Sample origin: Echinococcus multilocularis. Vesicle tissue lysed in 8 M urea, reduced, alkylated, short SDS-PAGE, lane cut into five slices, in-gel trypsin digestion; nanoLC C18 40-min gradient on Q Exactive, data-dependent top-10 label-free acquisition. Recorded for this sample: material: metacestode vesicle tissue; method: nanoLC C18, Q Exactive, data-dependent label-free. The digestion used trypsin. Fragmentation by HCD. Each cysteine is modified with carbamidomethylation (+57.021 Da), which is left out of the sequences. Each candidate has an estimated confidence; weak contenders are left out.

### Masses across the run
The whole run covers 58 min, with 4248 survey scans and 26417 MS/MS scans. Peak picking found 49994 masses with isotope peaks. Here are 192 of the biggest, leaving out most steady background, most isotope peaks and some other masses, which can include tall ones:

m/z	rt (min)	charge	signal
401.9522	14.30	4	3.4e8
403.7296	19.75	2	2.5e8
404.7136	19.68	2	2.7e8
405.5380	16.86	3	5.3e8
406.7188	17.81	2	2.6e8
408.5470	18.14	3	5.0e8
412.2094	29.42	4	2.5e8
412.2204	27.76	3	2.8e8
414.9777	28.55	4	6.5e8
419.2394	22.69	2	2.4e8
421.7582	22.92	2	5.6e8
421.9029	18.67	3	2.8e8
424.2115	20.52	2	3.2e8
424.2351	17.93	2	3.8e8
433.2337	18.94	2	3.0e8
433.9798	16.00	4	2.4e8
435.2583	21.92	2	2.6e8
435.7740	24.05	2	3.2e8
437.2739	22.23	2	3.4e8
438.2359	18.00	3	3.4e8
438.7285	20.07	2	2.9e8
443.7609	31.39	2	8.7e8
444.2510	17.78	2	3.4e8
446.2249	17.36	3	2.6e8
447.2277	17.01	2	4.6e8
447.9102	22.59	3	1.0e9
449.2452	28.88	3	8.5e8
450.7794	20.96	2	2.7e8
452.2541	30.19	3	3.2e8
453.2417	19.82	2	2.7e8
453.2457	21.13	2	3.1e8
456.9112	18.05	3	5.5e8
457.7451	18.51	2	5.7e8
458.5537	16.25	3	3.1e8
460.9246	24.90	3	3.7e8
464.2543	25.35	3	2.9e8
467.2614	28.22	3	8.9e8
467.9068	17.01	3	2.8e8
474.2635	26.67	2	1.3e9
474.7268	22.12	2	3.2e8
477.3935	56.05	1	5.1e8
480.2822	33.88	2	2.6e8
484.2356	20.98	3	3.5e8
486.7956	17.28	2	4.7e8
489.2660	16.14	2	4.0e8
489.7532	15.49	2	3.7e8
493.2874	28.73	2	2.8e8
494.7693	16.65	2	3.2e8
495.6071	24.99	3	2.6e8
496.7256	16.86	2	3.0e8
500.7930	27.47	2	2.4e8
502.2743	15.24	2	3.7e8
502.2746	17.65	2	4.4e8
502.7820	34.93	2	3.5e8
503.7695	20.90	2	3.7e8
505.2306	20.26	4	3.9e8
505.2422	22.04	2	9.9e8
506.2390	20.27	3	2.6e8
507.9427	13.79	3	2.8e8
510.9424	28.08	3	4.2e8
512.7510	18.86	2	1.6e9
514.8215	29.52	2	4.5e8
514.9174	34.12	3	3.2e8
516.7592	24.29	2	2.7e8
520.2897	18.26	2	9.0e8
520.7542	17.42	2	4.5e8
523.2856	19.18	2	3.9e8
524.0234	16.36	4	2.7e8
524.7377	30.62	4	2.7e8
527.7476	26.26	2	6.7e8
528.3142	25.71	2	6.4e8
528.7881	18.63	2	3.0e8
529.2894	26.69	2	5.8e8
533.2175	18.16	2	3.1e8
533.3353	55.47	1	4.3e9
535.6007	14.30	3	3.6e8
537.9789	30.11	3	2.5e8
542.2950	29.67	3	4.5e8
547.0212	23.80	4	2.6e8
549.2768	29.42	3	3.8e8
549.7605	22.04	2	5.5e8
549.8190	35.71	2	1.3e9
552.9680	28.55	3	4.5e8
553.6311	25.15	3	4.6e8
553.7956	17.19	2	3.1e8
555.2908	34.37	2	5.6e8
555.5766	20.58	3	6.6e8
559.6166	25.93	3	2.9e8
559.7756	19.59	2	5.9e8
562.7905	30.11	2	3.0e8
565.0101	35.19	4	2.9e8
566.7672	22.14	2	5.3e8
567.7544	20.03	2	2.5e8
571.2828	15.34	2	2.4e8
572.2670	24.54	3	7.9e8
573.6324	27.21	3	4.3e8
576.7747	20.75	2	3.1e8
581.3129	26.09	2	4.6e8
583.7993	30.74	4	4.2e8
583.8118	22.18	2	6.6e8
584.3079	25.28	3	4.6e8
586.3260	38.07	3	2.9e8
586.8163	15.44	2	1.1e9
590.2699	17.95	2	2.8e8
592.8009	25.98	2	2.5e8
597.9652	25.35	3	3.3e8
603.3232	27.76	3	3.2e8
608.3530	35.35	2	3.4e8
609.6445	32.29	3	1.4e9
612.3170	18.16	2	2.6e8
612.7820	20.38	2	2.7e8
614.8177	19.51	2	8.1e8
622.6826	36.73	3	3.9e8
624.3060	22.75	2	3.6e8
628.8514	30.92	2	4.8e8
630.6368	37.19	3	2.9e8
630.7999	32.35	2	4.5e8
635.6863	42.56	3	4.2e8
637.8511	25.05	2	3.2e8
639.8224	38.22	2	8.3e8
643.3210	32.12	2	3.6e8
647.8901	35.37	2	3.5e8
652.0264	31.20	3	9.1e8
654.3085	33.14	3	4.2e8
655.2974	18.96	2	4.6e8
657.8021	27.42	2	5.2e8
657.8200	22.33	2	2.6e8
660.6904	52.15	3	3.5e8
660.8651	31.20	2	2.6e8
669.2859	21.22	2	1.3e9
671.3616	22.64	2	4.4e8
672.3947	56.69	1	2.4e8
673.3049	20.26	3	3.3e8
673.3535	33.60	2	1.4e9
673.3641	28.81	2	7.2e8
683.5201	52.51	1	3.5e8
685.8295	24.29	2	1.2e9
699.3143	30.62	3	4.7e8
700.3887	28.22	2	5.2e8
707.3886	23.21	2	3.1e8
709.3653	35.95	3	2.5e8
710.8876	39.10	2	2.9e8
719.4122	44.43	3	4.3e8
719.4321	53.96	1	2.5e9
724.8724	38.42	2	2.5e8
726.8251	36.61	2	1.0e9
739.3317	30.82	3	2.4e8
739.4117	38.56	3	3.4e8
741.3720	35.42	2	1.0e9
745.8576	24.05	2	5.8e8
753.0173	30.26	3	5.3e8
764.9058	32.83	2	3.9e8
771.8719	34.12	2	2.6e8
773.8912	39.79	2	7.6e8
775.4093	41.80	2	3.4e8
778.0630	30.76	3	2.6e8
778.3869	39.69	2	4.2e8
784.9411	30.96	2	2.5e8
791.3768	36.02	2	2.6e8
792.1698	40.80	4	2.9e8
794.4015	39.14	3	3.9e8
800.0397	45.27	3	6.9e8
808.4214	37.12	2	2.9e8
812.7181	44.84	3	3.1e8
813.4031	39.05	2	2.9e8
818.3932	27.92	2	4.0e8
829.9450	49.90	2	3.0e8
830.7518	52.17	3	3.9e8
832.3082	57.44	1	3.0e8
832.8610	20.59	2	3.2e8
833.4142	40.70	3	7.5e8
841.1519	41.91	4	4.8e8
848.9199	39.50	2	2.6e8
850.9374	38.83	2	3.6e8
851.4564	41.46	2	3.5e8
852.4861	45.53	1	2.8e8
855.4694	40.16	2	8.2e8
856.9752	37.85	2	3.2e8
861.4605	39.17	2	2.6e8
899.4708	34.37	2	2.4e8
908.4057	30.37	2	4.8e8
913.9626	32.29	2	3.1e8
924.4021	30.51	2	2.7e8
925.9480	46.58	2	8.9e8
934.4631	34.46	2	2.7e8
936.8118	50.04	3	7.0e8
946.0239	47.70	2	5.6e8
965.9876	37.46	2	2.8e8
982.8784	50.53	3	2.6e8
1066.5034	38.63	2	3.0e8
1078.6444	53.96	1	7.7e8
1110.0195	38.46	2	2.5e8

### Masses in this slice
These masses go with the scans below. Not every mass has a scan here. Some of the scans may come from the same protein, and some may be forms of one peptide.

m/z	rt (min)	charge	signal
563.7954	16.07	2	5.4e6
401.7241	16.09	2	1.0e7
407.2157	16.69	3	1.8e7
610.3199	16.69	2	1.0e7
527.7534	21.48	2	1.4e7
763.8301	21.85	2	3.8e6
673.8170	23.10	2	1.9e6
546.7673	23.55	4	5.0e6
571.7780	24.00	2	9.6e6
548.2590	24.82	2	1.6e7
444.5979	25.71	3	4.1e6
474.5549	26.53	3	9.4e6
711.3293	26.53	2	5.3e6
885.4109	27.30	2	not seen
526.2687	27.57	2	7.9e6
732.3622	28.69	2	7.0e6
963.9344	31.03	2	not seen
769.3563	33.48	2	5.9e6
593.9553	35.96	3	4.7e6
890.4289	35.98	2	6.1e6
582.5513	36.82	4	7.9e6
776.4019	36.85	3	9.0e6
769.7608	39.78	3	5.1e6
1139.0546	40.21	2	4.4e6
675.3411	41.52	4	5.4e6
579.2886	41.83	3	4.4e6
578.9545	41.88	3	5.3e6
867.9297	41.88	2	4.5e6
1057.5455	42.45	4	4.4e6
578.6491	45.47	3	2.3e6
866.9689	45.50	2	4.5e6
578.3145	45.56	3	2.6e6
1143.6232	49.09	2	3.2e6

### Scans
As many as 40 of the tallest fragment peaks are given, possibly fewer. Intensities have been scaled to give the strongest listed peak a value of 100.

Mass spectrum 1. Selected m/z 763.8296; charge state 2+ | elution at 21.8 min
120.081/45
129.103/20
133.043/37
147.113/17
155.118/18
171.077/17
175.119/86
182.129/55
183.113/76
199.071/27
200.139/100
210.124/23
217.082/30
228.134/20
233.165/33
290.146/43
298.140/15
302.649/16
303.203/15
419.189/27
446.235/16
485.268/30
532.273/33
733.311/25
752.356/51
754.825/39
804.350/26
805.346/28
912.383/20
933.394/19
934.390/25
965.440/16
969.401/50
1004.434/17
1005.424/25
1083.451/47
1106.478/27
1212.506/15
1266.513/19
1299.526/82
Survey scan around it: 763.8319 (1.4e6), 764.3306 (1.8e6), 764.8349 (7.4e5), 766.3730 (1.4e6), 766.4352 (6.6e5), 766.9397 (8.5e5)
Interpreted peaks: {"a2": 200.139, "y1": 175.119, "y11": 1299.526, "y6": 752.356, "y8": 969.401, "y9": 1083.451, "y2": 290.146, "prec-H2O++": 754.825, "immonium C(cam)": 133.043, "y4": 532.273, "internal SE": 217.082, "y3": 419.189, "internal SE-H2O": 199.071, "b2-H2O": 210.124, "y7": 912.383, "b2": 228.134, "y10": 1212.506, "b3-NH3": 298.140}
First choice: QVSENGCGYLEDR
Confidence: 0.99
Not ruled out: none close

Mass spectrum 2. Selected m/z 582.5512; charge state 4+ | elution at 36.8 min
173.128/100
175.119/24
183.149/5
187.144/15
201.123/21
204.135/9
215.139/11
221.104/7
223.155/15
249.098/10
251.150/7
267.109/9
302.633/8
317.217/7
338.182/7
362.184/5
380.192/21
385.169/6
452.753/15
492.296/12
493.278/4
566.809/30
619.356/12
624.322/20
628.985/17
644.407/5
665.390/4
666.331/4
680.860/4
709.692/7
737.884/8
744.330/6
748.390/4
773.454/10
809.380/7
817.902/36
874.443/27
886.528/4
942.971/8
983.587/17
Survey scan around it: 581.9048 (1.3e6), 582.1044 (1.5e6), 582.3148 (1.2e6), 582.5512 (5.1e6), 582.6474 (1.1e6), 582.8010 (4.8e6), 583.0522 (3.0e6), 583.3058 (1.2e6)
Interpreted peaks: {"a2": 173.128, "y13++": 817.902, "y9++": 566.809, "y14++": 874.443, "y1": 175.119, "b2": 201.123, "internal LEH": 380.192, "y10++": 624.322, "y15+++": 628.985, "y7++": 452.753, "internal HI-CO": 223.155, "y5": 619.356, "internal EH-H2O": 249.098, "internal EH": 267.109, "y12++": 737.884, "y15++": 942.971, "internal HI": 251.150, "y13-NH3++": 809.380, "y17+++": 709.692, "internal LEH-H2O": 362.184, "y11++": 680.860, "y6": 748.390, "internal LLEH": 493.278}
First choice: SLLEHICNLDIDREPYAIR
Confidence: 0.99
Not ruled out: none close

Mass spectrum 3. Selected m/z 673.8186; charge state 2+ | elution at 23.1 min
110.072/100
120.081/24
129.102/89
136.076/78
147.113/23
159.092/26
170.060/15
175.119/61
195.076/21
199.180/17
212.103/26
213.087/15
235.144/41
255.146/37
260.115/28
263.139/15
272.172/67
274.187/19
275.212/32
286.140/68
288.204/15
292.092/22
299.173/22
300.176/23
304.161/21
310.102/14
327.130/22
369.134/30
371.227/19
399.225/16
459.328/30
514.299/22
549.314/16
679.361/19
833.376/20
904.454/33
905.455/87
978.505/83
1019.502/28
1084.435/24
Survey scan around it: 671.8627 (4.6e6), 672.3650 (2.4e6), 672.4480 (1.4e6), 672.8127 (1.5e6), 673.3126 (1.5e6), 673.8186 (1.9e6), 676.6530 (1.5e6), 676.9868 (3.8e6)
Interpreted peaks: {"immonium H": 110.072, "y8": 978.505, "immonium Y": 136.076, "y2": 272.172, "y1": 175.119, "y2-NH3": 255.146, "b3": 369.134, "immonium F": 120.081}
First choice: ACHPIFYGEPR
Confidence: 0.90
Not ruled out: none close

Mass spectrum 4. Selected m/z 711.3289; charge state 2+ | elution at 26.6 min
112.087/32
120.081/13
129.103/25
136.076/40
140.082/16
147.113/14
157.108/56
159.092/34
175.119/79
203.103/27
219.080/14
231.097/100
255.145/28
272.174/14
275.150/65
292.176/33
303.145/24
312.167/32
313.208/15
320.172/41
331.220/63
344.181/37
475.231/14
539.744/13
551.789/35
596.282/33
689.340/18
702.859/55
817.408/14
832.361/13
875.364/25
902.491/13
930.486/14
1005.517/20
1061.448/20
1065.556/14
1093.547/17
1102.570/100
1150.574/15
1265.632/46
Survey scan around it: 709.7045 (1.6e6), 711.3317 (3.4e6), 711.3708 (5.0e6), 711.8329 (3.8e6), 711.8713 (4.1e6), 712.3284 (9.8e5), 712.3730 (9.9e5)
Interpreted peaks: {"b2": 231.097, "y1": 175.119, "y2": 331.220, "y1-H2O": 157.108, "b3": 344.181, "immonium W": 159.092, "y9++": 596.282, "immonium R-NH3": 112.087, "a2": 203.103, "y7-NH3": 875.364, "y8-NH3": 1061.448, "y2-H2O": 313.208, "y8++": 539.744}
First choice: TELWAEDMDRR
Confidence: 0.90
Not ruled out: none close
Likely also present: RYPPMATIYGPR (2+), giving y2 272.174, b2 320.172, b7 817.408, b8 930.486, y9 1005.517, b9 1093.547, y10 1102.570, b10 1150.574, y11 1265.632

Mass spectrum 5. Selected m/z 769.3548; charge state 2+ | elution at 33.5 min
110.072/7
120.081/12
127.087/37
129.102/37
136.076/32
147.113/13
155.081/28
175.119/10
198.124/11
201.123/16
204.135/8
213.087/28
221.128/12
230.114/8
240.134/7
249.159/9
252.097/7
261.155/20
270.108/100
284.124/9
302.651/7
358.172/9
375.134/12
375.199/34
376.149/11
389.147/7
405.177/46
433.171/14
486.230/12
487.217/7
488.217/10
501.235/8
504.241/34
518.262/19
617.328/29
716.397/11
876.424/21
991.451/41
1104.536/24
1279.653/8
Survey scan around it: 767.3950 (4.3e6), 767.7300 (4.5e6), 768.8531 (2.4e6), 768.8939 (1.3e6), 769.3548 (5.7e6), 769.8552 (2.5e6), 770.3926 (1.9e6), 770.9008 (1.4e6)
Interpreted peaks: {"b3": 270.108, "a4": 405.177, "y9": 991.451, "a2": 127.087, "y1-H2O": 129.102, "y5": 504.241, "y4": 375.199, "immonium Y": 136.076, "y6": 617.328, "b2": 155.081, "internal PD": 213.087, "y10": 1104.536, "y8": 876.424, "y3": 261.155, "b4": 433.171, "y1": 147.113, "y5-H2O": 486.230, "internal DCV": 375.134, "internal PDY": 376.149, "y7": 716.397, "internal LDCV": 488.217, "y4-NH3": 358.172, "y2": 204.135, "y5-NH3": 487.217, "b3-H2O": 252.097, "internal LDC": 389.147}
First choice: GPDYLDCVIENGGK selected as M+1
Confidence: 0.99
Not ruled out: none close

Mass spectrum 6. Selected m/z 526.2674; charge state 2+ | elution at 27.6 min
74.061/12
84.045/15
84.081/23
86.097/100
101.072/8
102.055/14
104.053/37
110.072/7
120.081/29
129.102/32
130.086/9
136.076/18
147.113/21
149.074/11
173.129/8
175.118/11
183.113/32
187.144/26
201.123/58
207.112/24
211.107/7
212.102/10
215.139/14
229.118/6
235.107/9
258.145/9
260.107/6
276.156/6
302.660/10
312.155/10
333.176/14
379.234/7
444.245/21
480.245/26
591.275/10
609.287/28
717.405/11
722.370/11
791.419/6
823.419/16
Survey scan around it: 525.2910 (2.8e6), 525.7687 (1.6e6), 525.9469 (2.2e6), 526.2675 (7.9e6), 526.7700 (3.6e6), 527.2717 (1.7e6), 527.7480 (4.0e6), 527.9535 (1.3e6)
Interpreted peaks: {"immonium L/I": 86.097, "a2": 201.123, "y1-H2O": 129.102, "immonium F": 120.081, "y5": 609.287, "internal TL-CO": 187.144, "y4": 480.245, "immonium K-NH3": 84.081, "y1": 147.113, "y7": 823.419, "immonium E-H2O": 84.045, "a1": 102.055, "internal TL": 215.139, "y3": 333.176, "immonium T": 74.061, "y6": 722.370, "y5-H2O": 591.275, "b3-H2O": 312.155, "y1-NH3": 130.086, "y2-H2O": 258.145, "b2-H2O": 211.107, "b2": 229.118, "y2": 276.156}
First choice: EVTLEFGEK
Confidence: 0.99
Not ruled out: none close

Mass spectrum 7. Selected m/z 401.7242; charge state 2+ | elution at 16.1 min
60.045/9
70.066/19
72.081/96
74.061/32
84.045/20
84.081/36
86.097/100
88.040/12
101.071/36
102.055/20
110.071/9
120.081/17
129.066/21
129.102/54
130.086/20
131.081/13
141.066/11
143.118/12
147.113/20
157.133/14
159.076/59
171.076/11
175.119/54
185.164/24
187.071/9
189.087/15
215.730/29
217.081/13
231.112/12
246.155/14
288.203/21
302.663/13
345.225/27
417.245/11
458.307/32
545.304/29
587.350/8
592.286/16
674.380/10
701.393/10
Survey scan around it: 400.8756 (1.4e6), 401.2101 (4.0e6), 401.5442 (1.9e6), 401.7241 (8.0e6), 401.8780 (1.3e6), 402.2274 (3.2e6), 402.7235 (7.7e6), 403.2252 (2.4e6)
Interpreted peaks: {"immonium L/I": 86.097, "immonium V": 72.081, "b2": 159.076, "y1": 175.119, "immonium Q": 101.071, "a1": 74.061, "y4": 545.304, "y2": 288.203, "immonium E": 102.055, "immonium E-H2O": 84.045, "a2": 131.081, "b2-H2O": 141.066, "y3": 417.245, "y6": 701.393}
First choice: TGVQEIR
Confidence: 0.99
Not ruled out: none close

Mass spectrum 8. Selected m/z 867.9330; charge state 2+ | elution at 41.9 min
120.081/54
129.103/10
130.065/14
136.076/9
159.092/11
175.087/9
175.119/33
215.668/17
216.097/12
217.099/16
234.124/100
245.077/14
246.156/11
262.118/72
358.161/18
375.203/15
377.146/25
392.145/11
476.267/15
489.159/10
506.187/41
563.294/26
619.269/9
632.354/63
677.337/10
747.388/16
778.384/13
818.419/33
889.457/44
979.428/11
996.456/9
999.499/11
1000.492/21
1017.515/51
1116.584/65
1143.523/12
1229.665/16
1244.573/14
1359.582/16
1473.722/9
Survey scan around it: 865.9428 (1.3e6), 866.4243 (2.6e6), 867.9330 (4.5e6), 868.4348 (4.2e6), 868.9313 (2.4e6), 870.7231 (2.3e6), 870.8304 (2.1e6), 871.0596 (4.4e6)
Interpreted peaks: {"a2": 234.124, "b2": 262.118, "y11": 1116.584, "y6": 632.354, "immonium F": 120.081, "y10": 1017.515, "y9": 889.457, "b4": 506.187, "y1": 175.119, "y8": 818.419, "b3": 377.146, "y10-NH3": 1000.492, "internal DEI": 358.161, "y12": 1229.665, "y7": 747.388, "y4": 476.267, "internal DE": 245.077, "y2": 246.156, "internal FDE": 392.145, "y10-H2O": 999.499, "b4-NH3": 489.159, "b5": 619.269}
First choice: NFDEIVQAADGVMVAR
Confidence: 0.90
Not ruled out: none close

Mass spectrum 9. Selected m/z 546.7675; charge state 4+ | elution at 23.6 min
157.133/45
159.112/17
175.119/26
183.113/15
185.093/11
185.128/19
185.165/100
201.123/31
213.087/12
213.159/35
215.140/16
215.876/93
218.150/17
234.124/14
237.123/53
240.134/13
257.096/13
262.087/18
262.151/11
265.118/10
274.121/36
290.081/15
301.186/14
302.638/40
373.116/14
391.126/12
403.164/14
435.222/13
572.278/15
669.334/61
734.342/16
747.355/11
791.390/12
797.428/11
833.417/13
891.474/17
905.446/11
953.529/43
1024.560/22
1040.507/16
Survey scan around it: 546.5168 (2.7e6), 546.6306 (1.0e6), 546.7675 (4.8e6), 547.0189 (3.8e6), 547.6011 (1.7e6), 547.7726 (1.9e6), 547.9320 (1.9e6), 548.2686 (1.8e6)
Interpreted peaks: {"a2": 185.165, "y6": 669.334, "b2": 213.159, "y12++": 734.342, "y9": 1040.507, "y5": 572.278, "internal CET-H2O": 373.116, "internal LCE": 403.164, "y4": 435.222, "internal CET": 391.126, "y7": 797.428}
First choice: LVLCETYTYDQKPHSSNK selected as M+1
Confidence: 0.90
Not ruled out: none close

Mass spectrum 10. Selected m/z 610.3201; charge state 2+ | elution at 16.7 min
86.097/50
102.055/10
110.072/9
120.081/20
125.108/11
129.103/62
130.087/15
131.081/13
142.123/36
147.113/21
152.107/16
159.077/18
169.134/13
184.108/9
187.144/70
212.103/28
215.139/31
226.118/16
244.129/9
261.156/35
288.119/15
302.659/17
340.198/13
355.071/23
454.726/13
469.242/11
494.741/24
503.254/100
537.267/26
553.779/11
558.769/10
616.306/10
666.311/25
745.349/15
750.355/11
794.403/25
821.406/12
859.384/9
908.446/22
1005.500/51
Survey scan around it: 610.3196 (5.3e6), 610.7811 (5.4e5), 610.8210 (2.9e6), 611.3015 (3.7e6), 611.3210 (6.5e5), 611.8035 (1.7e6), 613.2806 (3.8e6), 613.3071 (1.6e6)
Interpreted peaks: {"y8++": 503.254, "a2": 187.144, "y1-H2O": 129.103, "y8": 1005.500, "immonium L/I": 86.097, "y2": 261.156, "b2": 215.139, "internal PN": 212.103, "y4": 537.267, "y5": 666.311, "y6": 794.403, "y8-NH3++": 494.741, "y7": 908.446, "y1": 147.113, "immonium F": 120.081, "internal PNKEFE": 745.349, "y1-NH3": 130.087, "internal PNK": 340.198, "y7++": 454.726, "y9++": 553.779, "internal PNKE": 469.242, "internal PNKEF": 616.306, "immonium E": 102.055, "internal PN-CO": 184.108, "y2-NH3": 244.129}
First choice: LTPNKEFENK
Confidence: 0.99
Not ruled out: none close

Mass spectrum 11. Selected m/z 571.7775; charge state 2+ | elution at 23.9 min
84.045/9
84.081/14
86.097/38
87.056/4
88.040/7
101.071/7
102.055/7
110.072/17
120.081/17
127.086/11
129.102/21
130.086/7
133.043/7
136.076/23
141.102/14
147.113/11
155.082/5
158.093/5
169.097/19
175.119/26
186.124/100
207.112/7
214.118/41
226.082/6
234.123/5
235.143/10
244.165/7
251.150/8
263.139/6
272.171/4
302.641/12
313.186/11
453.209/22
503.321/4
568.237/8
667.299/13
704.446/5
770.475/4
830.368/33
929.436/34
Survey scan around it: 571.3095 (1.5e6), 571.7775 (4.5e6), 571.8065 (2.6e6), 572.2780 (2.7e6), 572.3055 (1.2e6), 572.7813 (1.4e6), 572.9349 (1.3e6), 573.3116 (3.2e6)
Interpreted peaks: {"a2": 186.124, "b2": 214.118, "y7": 929.436, "y6": 830.368, "y1": 175.119, "immonium Y": 136.076, "y3": 453.209, "y5": 667.299, "b3": 313.186, "internal VY-CO": 235.143, "y4": 568.237, "immonium D": 88.040, "internal VY": 263.139, "y1-NH3": 158.093, "a1": 87.056}
First choice: NVVYVDYDR
Confidence: 0.99
Not ruled out: none close

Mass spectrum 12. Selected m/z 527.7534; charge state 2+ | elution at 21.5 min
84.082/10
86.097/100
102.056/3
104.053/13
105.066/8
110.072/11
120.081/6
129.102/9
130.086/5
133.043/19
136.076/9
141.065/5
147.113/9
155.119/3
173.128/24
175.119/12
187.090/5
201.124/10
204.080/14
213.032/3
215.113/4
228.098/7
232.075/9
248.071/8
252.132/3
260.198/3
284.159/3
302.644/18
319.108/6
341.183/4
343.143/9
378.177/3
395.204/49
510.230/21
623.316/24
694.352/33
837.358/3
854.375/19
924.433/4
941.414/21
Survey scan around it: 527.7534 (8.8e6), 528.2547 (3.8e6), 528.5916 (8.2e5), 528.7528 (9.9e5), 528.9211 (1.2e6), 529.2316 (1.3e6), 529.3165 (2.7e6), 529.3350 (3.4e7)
Interpreted peaks: {"immonium L/I": 86.097, "y3": 395.204, "y6": 694.352, "y5": 623.316, "a2": 173.128, "y8": 941.414, "y4": 510.230, "immonium C(cam)": 133.043, "y7": 854.375, "internal CA-CO": 204.080, "y1": 175.119, "b2": 201.124, "b3-H2O": 343.143, "internal CA": 232.075, "immonium Y": 136.076, "internal SC": 248.071, "internal SCA": 319.108, "y2-NH3": 215.113, "y3-NH3": 378.177, "y7-NH3": 837.358}
First choice: ISCAIDYGR
Confidence: 0.99
Not ruled out: none close

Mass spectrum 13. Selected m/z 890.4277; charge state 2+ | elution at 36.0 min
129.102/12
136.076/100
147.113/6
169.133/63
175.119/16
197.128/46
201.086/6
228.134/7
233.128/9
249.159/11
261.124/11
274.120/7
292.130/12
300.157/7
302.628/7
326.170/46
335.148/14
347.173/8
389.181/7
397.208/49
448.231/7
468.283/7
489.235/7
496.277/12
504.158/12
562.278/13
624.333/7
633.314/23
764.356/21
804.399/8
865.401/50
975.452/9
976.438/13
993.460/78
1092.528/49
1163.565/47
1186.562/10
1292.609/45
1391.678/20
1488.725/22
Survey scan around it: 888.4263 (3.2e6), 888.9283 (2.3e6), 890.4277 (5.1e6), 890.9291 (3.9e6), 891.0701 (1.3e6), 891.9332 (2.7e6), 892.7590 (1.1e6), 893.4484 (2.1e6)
Interpreted peaks: {"immonium Y": 136.076, "y8": 993.460, "internal PV-CO": 169.133, "y7": 865.401, "y9": 1092.528, "internal PVEA": 397.208, "y10": 1163.565, "internal PVE": 326.170, "internal PV": 197.128, "y11": 1292.609, "y5": 633.314, "y13": 1488.725, "y6": 764.356, "y12": 1391.678, "y1": 175.119, "y2": 335.148, "y4": 562.278, "y8-NH3": 976.438, "internal PVEAV": 496.277, "b3": 292.130, "internal YP": 261.124, "internal YP-CO": 233.128, "y8-H2O": 975.452, "internal VEA": 300.157, "b4": 389.181, "internal VQ": 228.134, "y3": 448.231, "internal YPVE": 489.235, "b3-H2O": 274.120, "internal PVEAVQ": 624.333, "internal EA": 201.086}
First choice: GAYPVEAVQTMANICR
Confidence: 0.99
Not ruled out: none close

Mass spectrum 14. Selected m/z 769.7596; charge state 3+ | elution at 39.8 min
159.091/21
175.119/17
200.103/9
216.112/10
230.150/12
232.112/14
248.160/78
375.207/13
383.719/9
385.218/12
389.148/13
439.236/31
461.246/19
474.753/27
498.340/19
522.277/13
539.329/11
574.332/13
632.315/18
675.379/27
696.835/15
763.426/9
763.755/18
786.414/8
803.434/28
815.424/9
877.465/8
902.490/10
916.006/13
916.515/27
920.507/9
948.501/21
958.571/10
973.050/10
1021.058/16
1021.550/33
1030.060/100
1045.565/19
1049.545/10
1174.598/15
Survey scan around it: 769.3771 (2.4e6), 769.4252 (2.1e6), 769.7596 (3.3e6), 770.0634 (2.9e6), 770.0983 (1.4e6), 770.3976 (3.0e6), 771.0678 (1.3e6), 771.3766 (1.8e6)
Interpreted peaks: {"b18++": 1030.060, "y2": 248.160, "b18-NH3++": 1021.550, "b16++ 13C": 916.515, "y18-NH3++": 1045.565, "prec-NH3+++": 763.755, "b18-H2O++": 1021.058, "b16++": 916.006, "y2-H2O": 230.150, "prec-H2O+++": 763.426, "b14-NH3++": 815.424, "b2": 200.103}
First choice: QAVETFRPFFRPVAIALDTK selected as M+1
Confidence: 0.60
Not ruled out: something else - 0.40

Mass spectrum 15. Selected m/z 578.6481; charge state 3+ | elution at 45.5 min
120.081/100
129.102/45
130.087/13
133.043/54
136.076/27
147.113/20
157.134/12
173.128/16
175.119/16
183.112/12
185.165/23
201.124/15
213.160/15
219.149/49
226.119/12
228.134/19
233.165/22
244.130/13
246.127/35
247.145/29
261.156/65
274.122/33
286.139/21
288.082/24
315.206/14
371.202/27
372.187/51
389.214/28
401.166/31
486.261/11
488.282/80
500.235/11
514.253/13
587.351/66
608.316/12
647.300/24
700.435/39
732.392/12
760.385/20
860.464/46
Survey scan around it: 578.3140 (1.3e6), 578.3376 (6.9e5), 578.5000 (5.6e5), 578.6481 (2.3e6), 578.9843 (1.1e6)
Interpreted peaks: {"immonium F": 120.081, "y4": 488.282, "y5": 587.351, "y2": 261.156, "immonium C(cam)": 133.043, "y3-NH3": 372.187, "a2": 219.149, "y7": 860.464, "y1-H2O": 129.102, "y6": 700.435, "internal IC-CO": 246.127, "internal IC": 274.122, "internal IDDG": 401.166, "b2": 247.145, "y3": 389.214, "y3-H2O": 371.202, "internal DDG": 288.082, "b6": 647.300, "internal LV-CO": 185.165, "internal DGL": 286.139, "y1": 147.113, "b7": 760.385, "internal VQ": 228.134, "internal LV": 213.160, "y1-NH3": 130.087, "y2-NH3": 244.130, "a7": 732.392}
First choice: VFIDDGLICLVVQNK selected as M+1
Confidence: 0.99
Not ruled out: none close

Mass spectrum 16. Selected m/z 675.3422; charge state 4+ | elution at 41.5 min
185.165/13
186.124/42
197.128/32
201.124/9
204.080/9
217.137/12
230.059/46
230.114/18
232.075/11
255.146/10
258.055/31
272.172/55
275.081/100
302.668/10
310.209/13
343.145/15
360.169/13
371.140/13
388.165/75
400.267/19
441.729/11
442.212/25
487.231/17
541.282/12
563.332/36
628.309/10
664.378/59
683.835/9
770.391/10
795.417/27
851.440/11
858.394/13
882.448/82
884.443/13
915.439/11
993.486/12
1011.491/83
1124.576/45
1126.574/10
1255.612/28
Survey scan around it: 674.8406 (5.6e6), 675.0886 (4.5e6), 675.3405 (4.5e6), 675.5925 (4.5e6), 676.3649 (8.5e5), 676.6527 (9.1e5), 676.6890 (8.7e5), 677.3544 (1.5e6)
Interpreted peaks: {"b2": 275.081, "y8": 1011.491, "y7": 882.448, "b3": 388.165, "y5": 664.378, "y2": 272.172, "y9": 1124.576, "internal GK": 186.124, "y4": 563.332, "internal PV": 197.128, "b2-NH3": 258.055, "y10": 1255.612, "y6": 795.417, "y3": 400.267, "internal TQ": 230.114, "b4": 487.231, "a3": 360.169, "b3-NH3": 371.140, "y14++": 858.394, "internal PVI": 310.209, "y8-H2O": 993.486, "internal PVICA": 541.282, "internal CA": 232.075, "b8-NH3": 851.440, "y7++": 441.729, "y10++": 628.309, "y2-NH3": 255.146, "y20+++": 770.391, "internal CA-CO": 204.080}
First choice: CNLVGKPVICATQMLESMTYKPR selected as M+2
Confidence: 0.99
Not ruled out: none close

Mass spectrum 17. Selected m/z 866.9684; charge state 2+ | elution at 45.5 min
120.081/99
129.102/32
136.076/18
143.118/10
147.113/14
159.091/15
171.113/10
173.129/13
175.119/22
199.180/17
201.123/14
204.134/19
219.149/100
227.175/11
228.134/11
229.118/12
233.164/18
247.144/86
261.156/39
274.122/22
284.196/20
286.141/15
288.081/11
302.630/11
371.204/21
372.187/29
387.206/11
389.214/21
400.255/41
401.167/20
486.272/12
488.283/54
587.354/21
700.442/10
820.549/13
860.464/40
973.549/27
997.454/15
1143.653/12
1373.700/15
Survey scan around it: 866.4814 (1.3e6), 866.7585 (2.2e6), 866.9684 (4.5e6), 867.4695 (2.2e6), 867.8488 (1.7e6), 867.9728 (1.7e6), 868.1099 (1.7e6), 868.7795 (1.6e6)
Interpreted peaks: {"a2": 219.149, "immonium F": 120.081, "b2": 247.144, "y4": 488.283, "y7": 860.464, "y2": 261.156, "y1-H2O": 129.102, "y3-NH3": 372.187, "y8": 973.549, "internal IC": 274.122, "y5": 587.354, "y3-H2O": 371.204, "y3": 389.214, "internal IDDG": 401.167, "internal GLI": 284.196, "internal LI-CO": 199.180, "y12": 1373.700, "internal DGL": 286.141, "y1": 147.113, "internal ID-CO": 201.123, "y10": 1143.653, "internal ID": 229.118, "internal ICLV": 486.272, "internal VQ": 228.134, "internal LIC": 387.206, "internal LI": 227.175, "internal DDG": 288.081, "internal GL-CO": 143.118, "internal GL": 171.113, "y6": 700.442}
First choice: VFIDDGLICLVVQNK
Confidence: 0.99
Not ruled out: none close

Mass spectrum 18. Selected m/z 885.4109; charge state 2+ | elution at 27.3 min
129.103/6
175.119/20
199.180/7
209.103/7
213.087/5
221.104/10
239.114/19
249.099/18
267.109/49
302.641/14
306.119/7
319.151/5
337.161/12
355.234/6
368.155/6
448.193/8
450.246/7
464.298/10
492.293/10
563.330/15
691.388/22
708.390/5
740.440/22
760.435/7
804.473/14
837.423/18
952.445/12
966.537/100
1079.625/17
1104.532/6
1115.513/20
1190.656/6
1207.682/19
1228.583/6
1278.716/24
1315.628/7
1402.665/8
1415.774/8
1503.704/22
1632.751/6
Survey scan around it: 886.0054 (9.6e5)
Interpreted peaks: {"b2": 267.109, "y14": 1503.704, "y1": 175.119, "y10": 1115.513, "a2": 239.114, "y8": 837.423, "b2-H2O": 249.099, "y9": 952.445, "y13": 1402.665, "y12": 1315.628, "y15": 1632.751, "b3": 368.155}
First choice: HETSSIYDFSSGVANR
Confidence: 0.99
Not ruled out: none close

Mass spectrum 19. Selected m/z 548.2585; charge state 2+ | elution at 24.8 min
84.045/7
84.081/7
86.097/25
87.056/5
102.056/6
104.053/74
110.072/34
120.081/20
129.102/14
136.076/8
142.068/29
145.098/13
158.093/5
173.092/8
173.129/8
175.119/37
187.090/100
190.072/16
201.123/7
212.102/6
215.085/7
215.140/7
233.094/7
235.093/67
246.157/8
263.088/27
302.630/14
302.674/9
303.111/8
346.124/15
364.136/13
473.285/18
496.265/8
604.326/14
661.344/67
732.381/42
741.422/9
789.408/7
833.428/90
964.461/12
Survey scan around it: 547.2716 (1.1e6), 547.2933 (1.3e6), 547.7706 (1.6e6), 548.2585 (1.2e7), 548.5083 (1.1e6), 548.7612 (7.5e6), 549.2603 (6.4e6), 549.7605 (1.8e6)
Interpreted peaks: {"y8": 833.428, "immonium M": 104.053, "y6": 661.344, "a2": 235.093, "y7": 732.381, "y1": 175.119, "b2": 263.088, "immonium L/I": 86.097, "y4": 473.285, "b3-H2O": 346.124, "y5": 604.326, "internal TA-CO": 145.098, "b3": 364.136, "y9": 964.461, "internal TA": 173.092, "y2": 246.157, "internal GMN": 303.111, "internal MT-H2O": 215.085, "internal MT": 233.094, "y1-NH3": 158.093, "immonium N": 87.056}
First choice: MMTAGMNIAR
Confidence: 0.99
Not ruled out: none close

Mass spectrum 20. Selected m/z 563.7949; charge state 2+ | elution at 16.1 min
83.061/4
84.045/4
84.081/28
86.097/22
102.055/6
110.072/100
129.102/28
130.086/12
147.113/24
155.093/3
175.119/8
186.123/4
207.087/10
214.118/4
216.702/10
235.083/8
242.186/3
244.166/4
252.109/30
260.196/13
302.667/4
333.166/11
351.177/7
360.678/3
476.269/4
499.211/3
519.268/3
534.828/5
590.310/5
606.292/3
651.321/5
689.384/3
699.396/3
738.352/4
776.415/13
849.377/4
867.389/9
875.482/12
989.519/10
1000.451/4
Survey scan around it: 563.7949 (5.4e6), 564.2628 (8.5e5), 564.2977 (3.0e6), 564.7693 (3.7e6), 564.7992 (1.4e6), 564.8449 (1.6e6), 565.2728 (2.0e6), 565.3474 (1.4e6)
Interpreted peaks: {"immonium H": 110.072, "b2": 252.109, "y1-H2O": 129.102, "immonium K-NH3": 84.081, "y1": 147.113, "immonium L/I": 86.097, "y2": 260.196, "y7": 776.415, "y1-NH3": 130.086, "y8": 875.482, "b3-H2O": 333.166, "y9": 989.519, "b8": 867.389, "b2-NH3": 235.083, "b3": 351.177, "immonium E": 102.055, "b6": 651.321, "y5": 590.310, "immonium E-H2O": 84.045, "internal NV": 214.118, "internal NV-CO": 186.123, "y4": 476.269, "b7": 738.352, "b8-H2O": 849.377, "y2-H2O": 242.186, "y6": 689.384, "b5-H2O": 519.268, "b7-H2O++": 360.678}
First choice: HNVSVNSEIK
Confidence: 0.99
Not ruled out: none close

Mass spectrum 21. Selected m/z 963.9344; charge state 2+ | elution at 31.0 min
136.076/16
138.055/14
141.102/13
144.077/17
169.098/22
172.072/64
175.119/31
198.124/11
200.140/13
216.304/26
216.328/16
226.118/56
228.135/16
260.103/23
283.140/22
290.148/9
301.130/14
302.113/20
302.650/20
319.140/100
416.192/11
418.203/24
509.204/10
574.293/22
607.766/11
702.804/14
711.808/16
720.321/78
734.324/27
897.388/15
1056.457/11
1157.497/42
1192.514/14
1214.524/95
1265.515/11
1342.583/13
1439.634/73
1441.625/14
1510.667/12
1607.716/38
Interpreted peaks: {"b3": 319.140, "y11": 1214.524, "y13++": 720.321, "y13": 1439.634, "b2": 172.072, "internal PQ": 226.118, "y10": 1157.497, "y15": 1607.716, "y1": 175.119, "y7": 734.324, "y4": 418.203, "y6": 574.293, "internal PQG": 283.140, "internal PA": 169.098, "b3-NH3": 302.113, "a2": 144.077, "y13-NH3++": 711.808, "immonium Y": 136.076, "internal VGA": 228.135, "y8": 897.388, "b3-H2O": 301.130, "y12": 1342.583, "internal PA-CO": 141.102, "y14": 1510.667, "internal PQ-CO": 198.124, "b4": 416.192, "y11++": 607.766, "y2": 290.148}
First choice: NGFPAPQGPYYCGVGADR selected as M+1
Confidence: 0.99
Not ruled out: none close

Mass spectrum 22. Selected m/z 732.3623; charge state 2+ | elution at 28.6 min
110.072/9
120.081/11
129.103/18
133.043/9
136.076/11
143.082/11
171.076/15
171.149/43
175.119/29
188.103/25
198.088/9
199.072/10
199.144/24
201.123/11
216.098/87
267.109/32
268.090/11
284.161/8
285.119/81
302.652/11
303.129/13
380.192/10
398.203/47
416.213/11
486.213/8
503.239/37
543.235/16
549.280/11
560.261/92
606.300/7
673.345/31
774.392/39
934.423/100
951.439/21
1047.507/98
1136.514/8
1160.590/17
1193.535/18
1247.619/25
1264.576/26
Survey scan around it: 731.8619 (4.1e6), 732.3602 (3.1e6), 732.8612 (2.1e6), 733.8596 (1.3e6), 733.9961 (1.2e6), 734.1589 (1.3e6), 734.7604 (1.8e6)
Interpreted peaks: {"y8": 934.423, "y9": 1047.507, "y5": 560.261, "b2": 216.098, "b3-H2O": 285.119, "b4-H2O": 398.203, "y7": 774.392, "y4": 503.239, "y6": 673.345, "y1": 175.119, "a2": 188.103, "y11": 1247.619, "y10": 1160.590, "y5-NH3": 543.235, "b3": 303.129, "b4": 416.213, "internal SI": 201.123, "b2-NH3": 199.072, "immonium C(cam)": 133.043, "b2-H2O": 198.088, "y4-NH3": 486.213}
First choice: NTSIICTIGPACR selected as M+1
Confidence: 0.99
Not ruled out: none close

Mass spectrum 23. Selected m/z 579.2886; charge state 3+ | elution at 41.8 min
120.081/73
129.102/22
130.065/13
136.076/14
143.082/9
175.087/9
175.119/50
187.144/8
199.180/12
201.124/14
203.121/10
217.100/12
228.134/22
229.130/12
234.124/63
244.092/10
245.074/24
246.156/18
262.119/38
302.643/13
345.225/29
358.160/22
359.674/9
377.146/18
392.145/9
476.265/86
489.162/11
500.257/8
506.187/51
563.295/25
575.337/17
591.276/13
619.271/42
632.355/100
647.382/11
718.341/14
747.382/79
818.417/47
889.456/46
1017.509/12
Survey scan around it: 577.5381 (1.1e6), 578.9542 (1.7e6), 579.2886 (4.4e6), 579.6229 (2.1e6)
Interpreted peaks: {"y6": 632.355, "y4": 476.265, "y7": 747.382, "immonium F": 120.081, "a2": 234.124, "b4": 506.187, "y1": 175.119, "y8": 818.417, "y9": 889.456, "b5": 619.271, "b2": 262.119, "y3": 345.225, "internal VQ": 228.134, "internal DEI": 358.160, "b3": 377.146, "y2": 246.156, "y5": 575.337, "b6": 718.341, "a5": 591.276, "y10": 1017.509, "y2-NH3": 229.130, "b4-NH3": 489.162, "internal ADG": 244.092, "internal FDE": 392.145, "internal AA": 143.082, "y10-H2O++": 500.257}
First choice: NFDEIVQAADGVMVAR selected as M+1
Confidence: 0.99
Not ruled out: none close

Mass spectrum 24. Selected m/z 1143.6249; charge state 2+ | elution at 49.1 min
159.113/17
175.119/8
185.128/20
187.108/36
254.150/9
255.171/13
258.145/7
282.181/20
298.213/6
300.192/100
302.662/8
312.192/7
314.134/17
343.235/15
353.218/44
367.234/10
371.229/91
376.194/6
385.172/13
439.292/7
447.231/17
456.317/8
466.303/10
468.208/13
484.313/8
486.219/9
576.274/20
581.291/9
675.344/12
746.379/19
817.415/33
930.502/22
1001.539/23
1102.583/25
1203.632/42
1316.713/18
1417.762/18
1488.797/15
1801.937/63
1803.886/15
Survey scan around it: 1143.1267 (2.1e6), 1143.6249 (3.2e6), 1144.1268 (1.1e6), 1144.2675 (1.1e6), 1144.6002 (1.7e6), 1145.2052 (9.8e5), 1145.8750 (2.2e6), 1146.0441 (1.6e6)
Interpreted peaks: {"b3": 300.192, "b4": 371.229, "y18": 1801.937, "b4-H2O": 353.218, "y12": 1203.632, "b2": 187.108, "y8": 817.415, "y11": 1102.583, "y10": 1001.539, "y9": 930.502, "internal LA": 185.128, "b3-H2O": 282.181, "y5": 576.274, "y7": 746.379, "y14": 1417.762, "y13": 1316.713, "y4": 447.231, "internal PTD": 314.134, "a2": 159.113, "y15": 1488.797, "a4": 343.235, "internal PTDA": 385.172, "y6": 675.344, "b5-H2O": 466.303, "internal PTDAT": 486.219, "b5": 484.313, "a5": 456.317, "y1": 175.119, "internal LPT": 312.192, "y3": 376.194, "internal LAL": 298.213}
First choice: SVLALPTDATLTTAIAAVEASNR selected as M+1
Confidence: 0.99
Not ruled out: none close

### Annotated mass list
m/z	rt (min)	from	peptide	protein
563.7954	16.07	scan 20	HNVSVNSEIK	Pyruvate kinase (A0A068YEU5)
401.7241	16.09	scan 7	TGVQEIR	Pyruvate kinase (A0A068YEU5)
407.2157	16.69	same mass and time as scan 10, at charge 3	LTPNKEFENK	Pyruvate kinase (A0A068YEU5)
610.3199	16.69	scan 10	LTPNKEFENK	Pyruvate kinase (A0A068YEU5)
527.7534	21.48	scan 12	ISCAIDYGR	Pyruvate kinase (A0A068YEU5)
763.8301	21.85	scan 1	QVSENGCGYLEDR	Glutamine synthetase (A0A068YI65)
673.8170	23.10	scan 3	ACHPIFYGEPR	Pyruvate kinase (A0A068YEU5)
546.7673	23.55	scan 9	LVLCETYTYDQKPHSSNK selected as M+1	Glutamine synthetase (A0A068YI65)
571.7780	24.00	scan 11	NVVYVDYDR	Pyruvate kinase (A0A068YEU5)
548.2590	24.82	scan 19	MMTAGMNIAR	Pyruvate kinase (A0A068YEU5)
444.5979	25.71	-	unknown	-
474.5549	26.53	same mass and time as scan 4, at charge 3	TELWAEDMDRR	Pyruvate kinase (A0A068YEU5)
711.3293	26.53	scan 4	TELWAEDMDRR	Pyruvate kinase (A0A068YEU5)
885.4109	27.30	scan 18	HETSSIYDFSSGVANR	Glutamine synthetase (A0A068YI65)
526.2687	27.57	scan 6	EVTLEFGEK	Pyruvate kinase (A0A068YEU5)
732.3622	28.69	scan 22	NTSIICTIGPACR selected as M+1	Pyruvate kinase (A0A068YEU5)
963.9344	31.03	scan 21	NGFPAPQGPYYCGVGADR selected as M+1	Glutamine synthetase (A0A068YI65)
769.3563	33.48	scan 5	GPDYLDCVIENGGK selected as M+1	Pyruvate kinase (A0A068YEU5)
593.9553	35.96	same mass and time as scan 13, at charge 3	GAYPVEAVQTMANICR	Pyruvate kinase (A0A068YEU5)
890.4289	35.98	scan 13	GAYPVEAVQTMANICR	Pyruvate kinase (A0A068YEU5)
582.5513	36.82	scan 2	SLLEHICNLDIDREPYAIR	Pyruvate kinase (A0A068YEU5)
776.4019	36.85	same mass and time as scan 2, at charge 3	SLLEHICNLDIDREPYAIR	Pyruvate kinase (A0A068YEU5)
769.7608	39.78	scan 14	QAVETFRPFFRPVAIALDTK selected as M+1 (uncertain)	Pyruvate kinase (A0A068YEU5), if the peptide is right
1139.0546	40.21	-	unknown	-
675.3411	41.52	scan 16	CNLVGKPVICATQMLESMTYKPR selected as M+2	Pyruvate kinase (A0A068YEU5)
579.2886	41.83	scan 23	NFDEIVQAADGVMVAR selected as M+1	Pyruvate kinase (A0A068YEU5)
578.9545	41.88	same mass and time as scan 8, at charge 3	NFDEIVQAADGVMVAR	Pyruvate kinase (A0A068YEU5)
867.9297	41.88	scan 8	NFDEIVQAADGVMVAR	Pyruvate kinase (A0A068YEU5)
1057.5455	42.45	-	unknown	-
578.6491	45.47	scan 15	VFIDDGLICLVVQNK selected as M+1	Pyruvate kinase (A0A068YEU5)
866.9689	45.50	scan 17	VFIDDGLICLVVQNK	Pyruvate kinase (A0A068YEU5)
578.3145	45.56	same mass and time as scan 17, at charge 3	VFIDDGLICLVVQNK	Pyruvate kinase (A0A068YEU5)
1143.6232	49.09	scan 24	SVLALPTDATLTTAIAAVEASNR selected as M+1	Pyruvate kinase (A0A068YEU5)

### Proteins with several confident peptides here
- Scans 1, 9, 18 and 21: 4 peptides of Glutamine synthetase (EmuJ_000959900, A0A068YI65). These scans cover residues 98-115, 154-171, 307-322 and 331-343 of its 364 residues.
- Scans 2, 3, 4, 5, 6, 7, 8, 10, 11, 12, 13, 15, 16, 17, 19, 20, 22, 23 and 24: 17 peptides of Pyruvate kinase (EmuJ_001078100, A0A068YEU5). These scans cover residues 7-16, 34-65, 73-82, 137-145, 148-157, 161-169, 180-208, 255-261, 285-300, 323-345, 374-389, 406-428 and 474-504 of its 554 residues. Scan 14 may belong here too.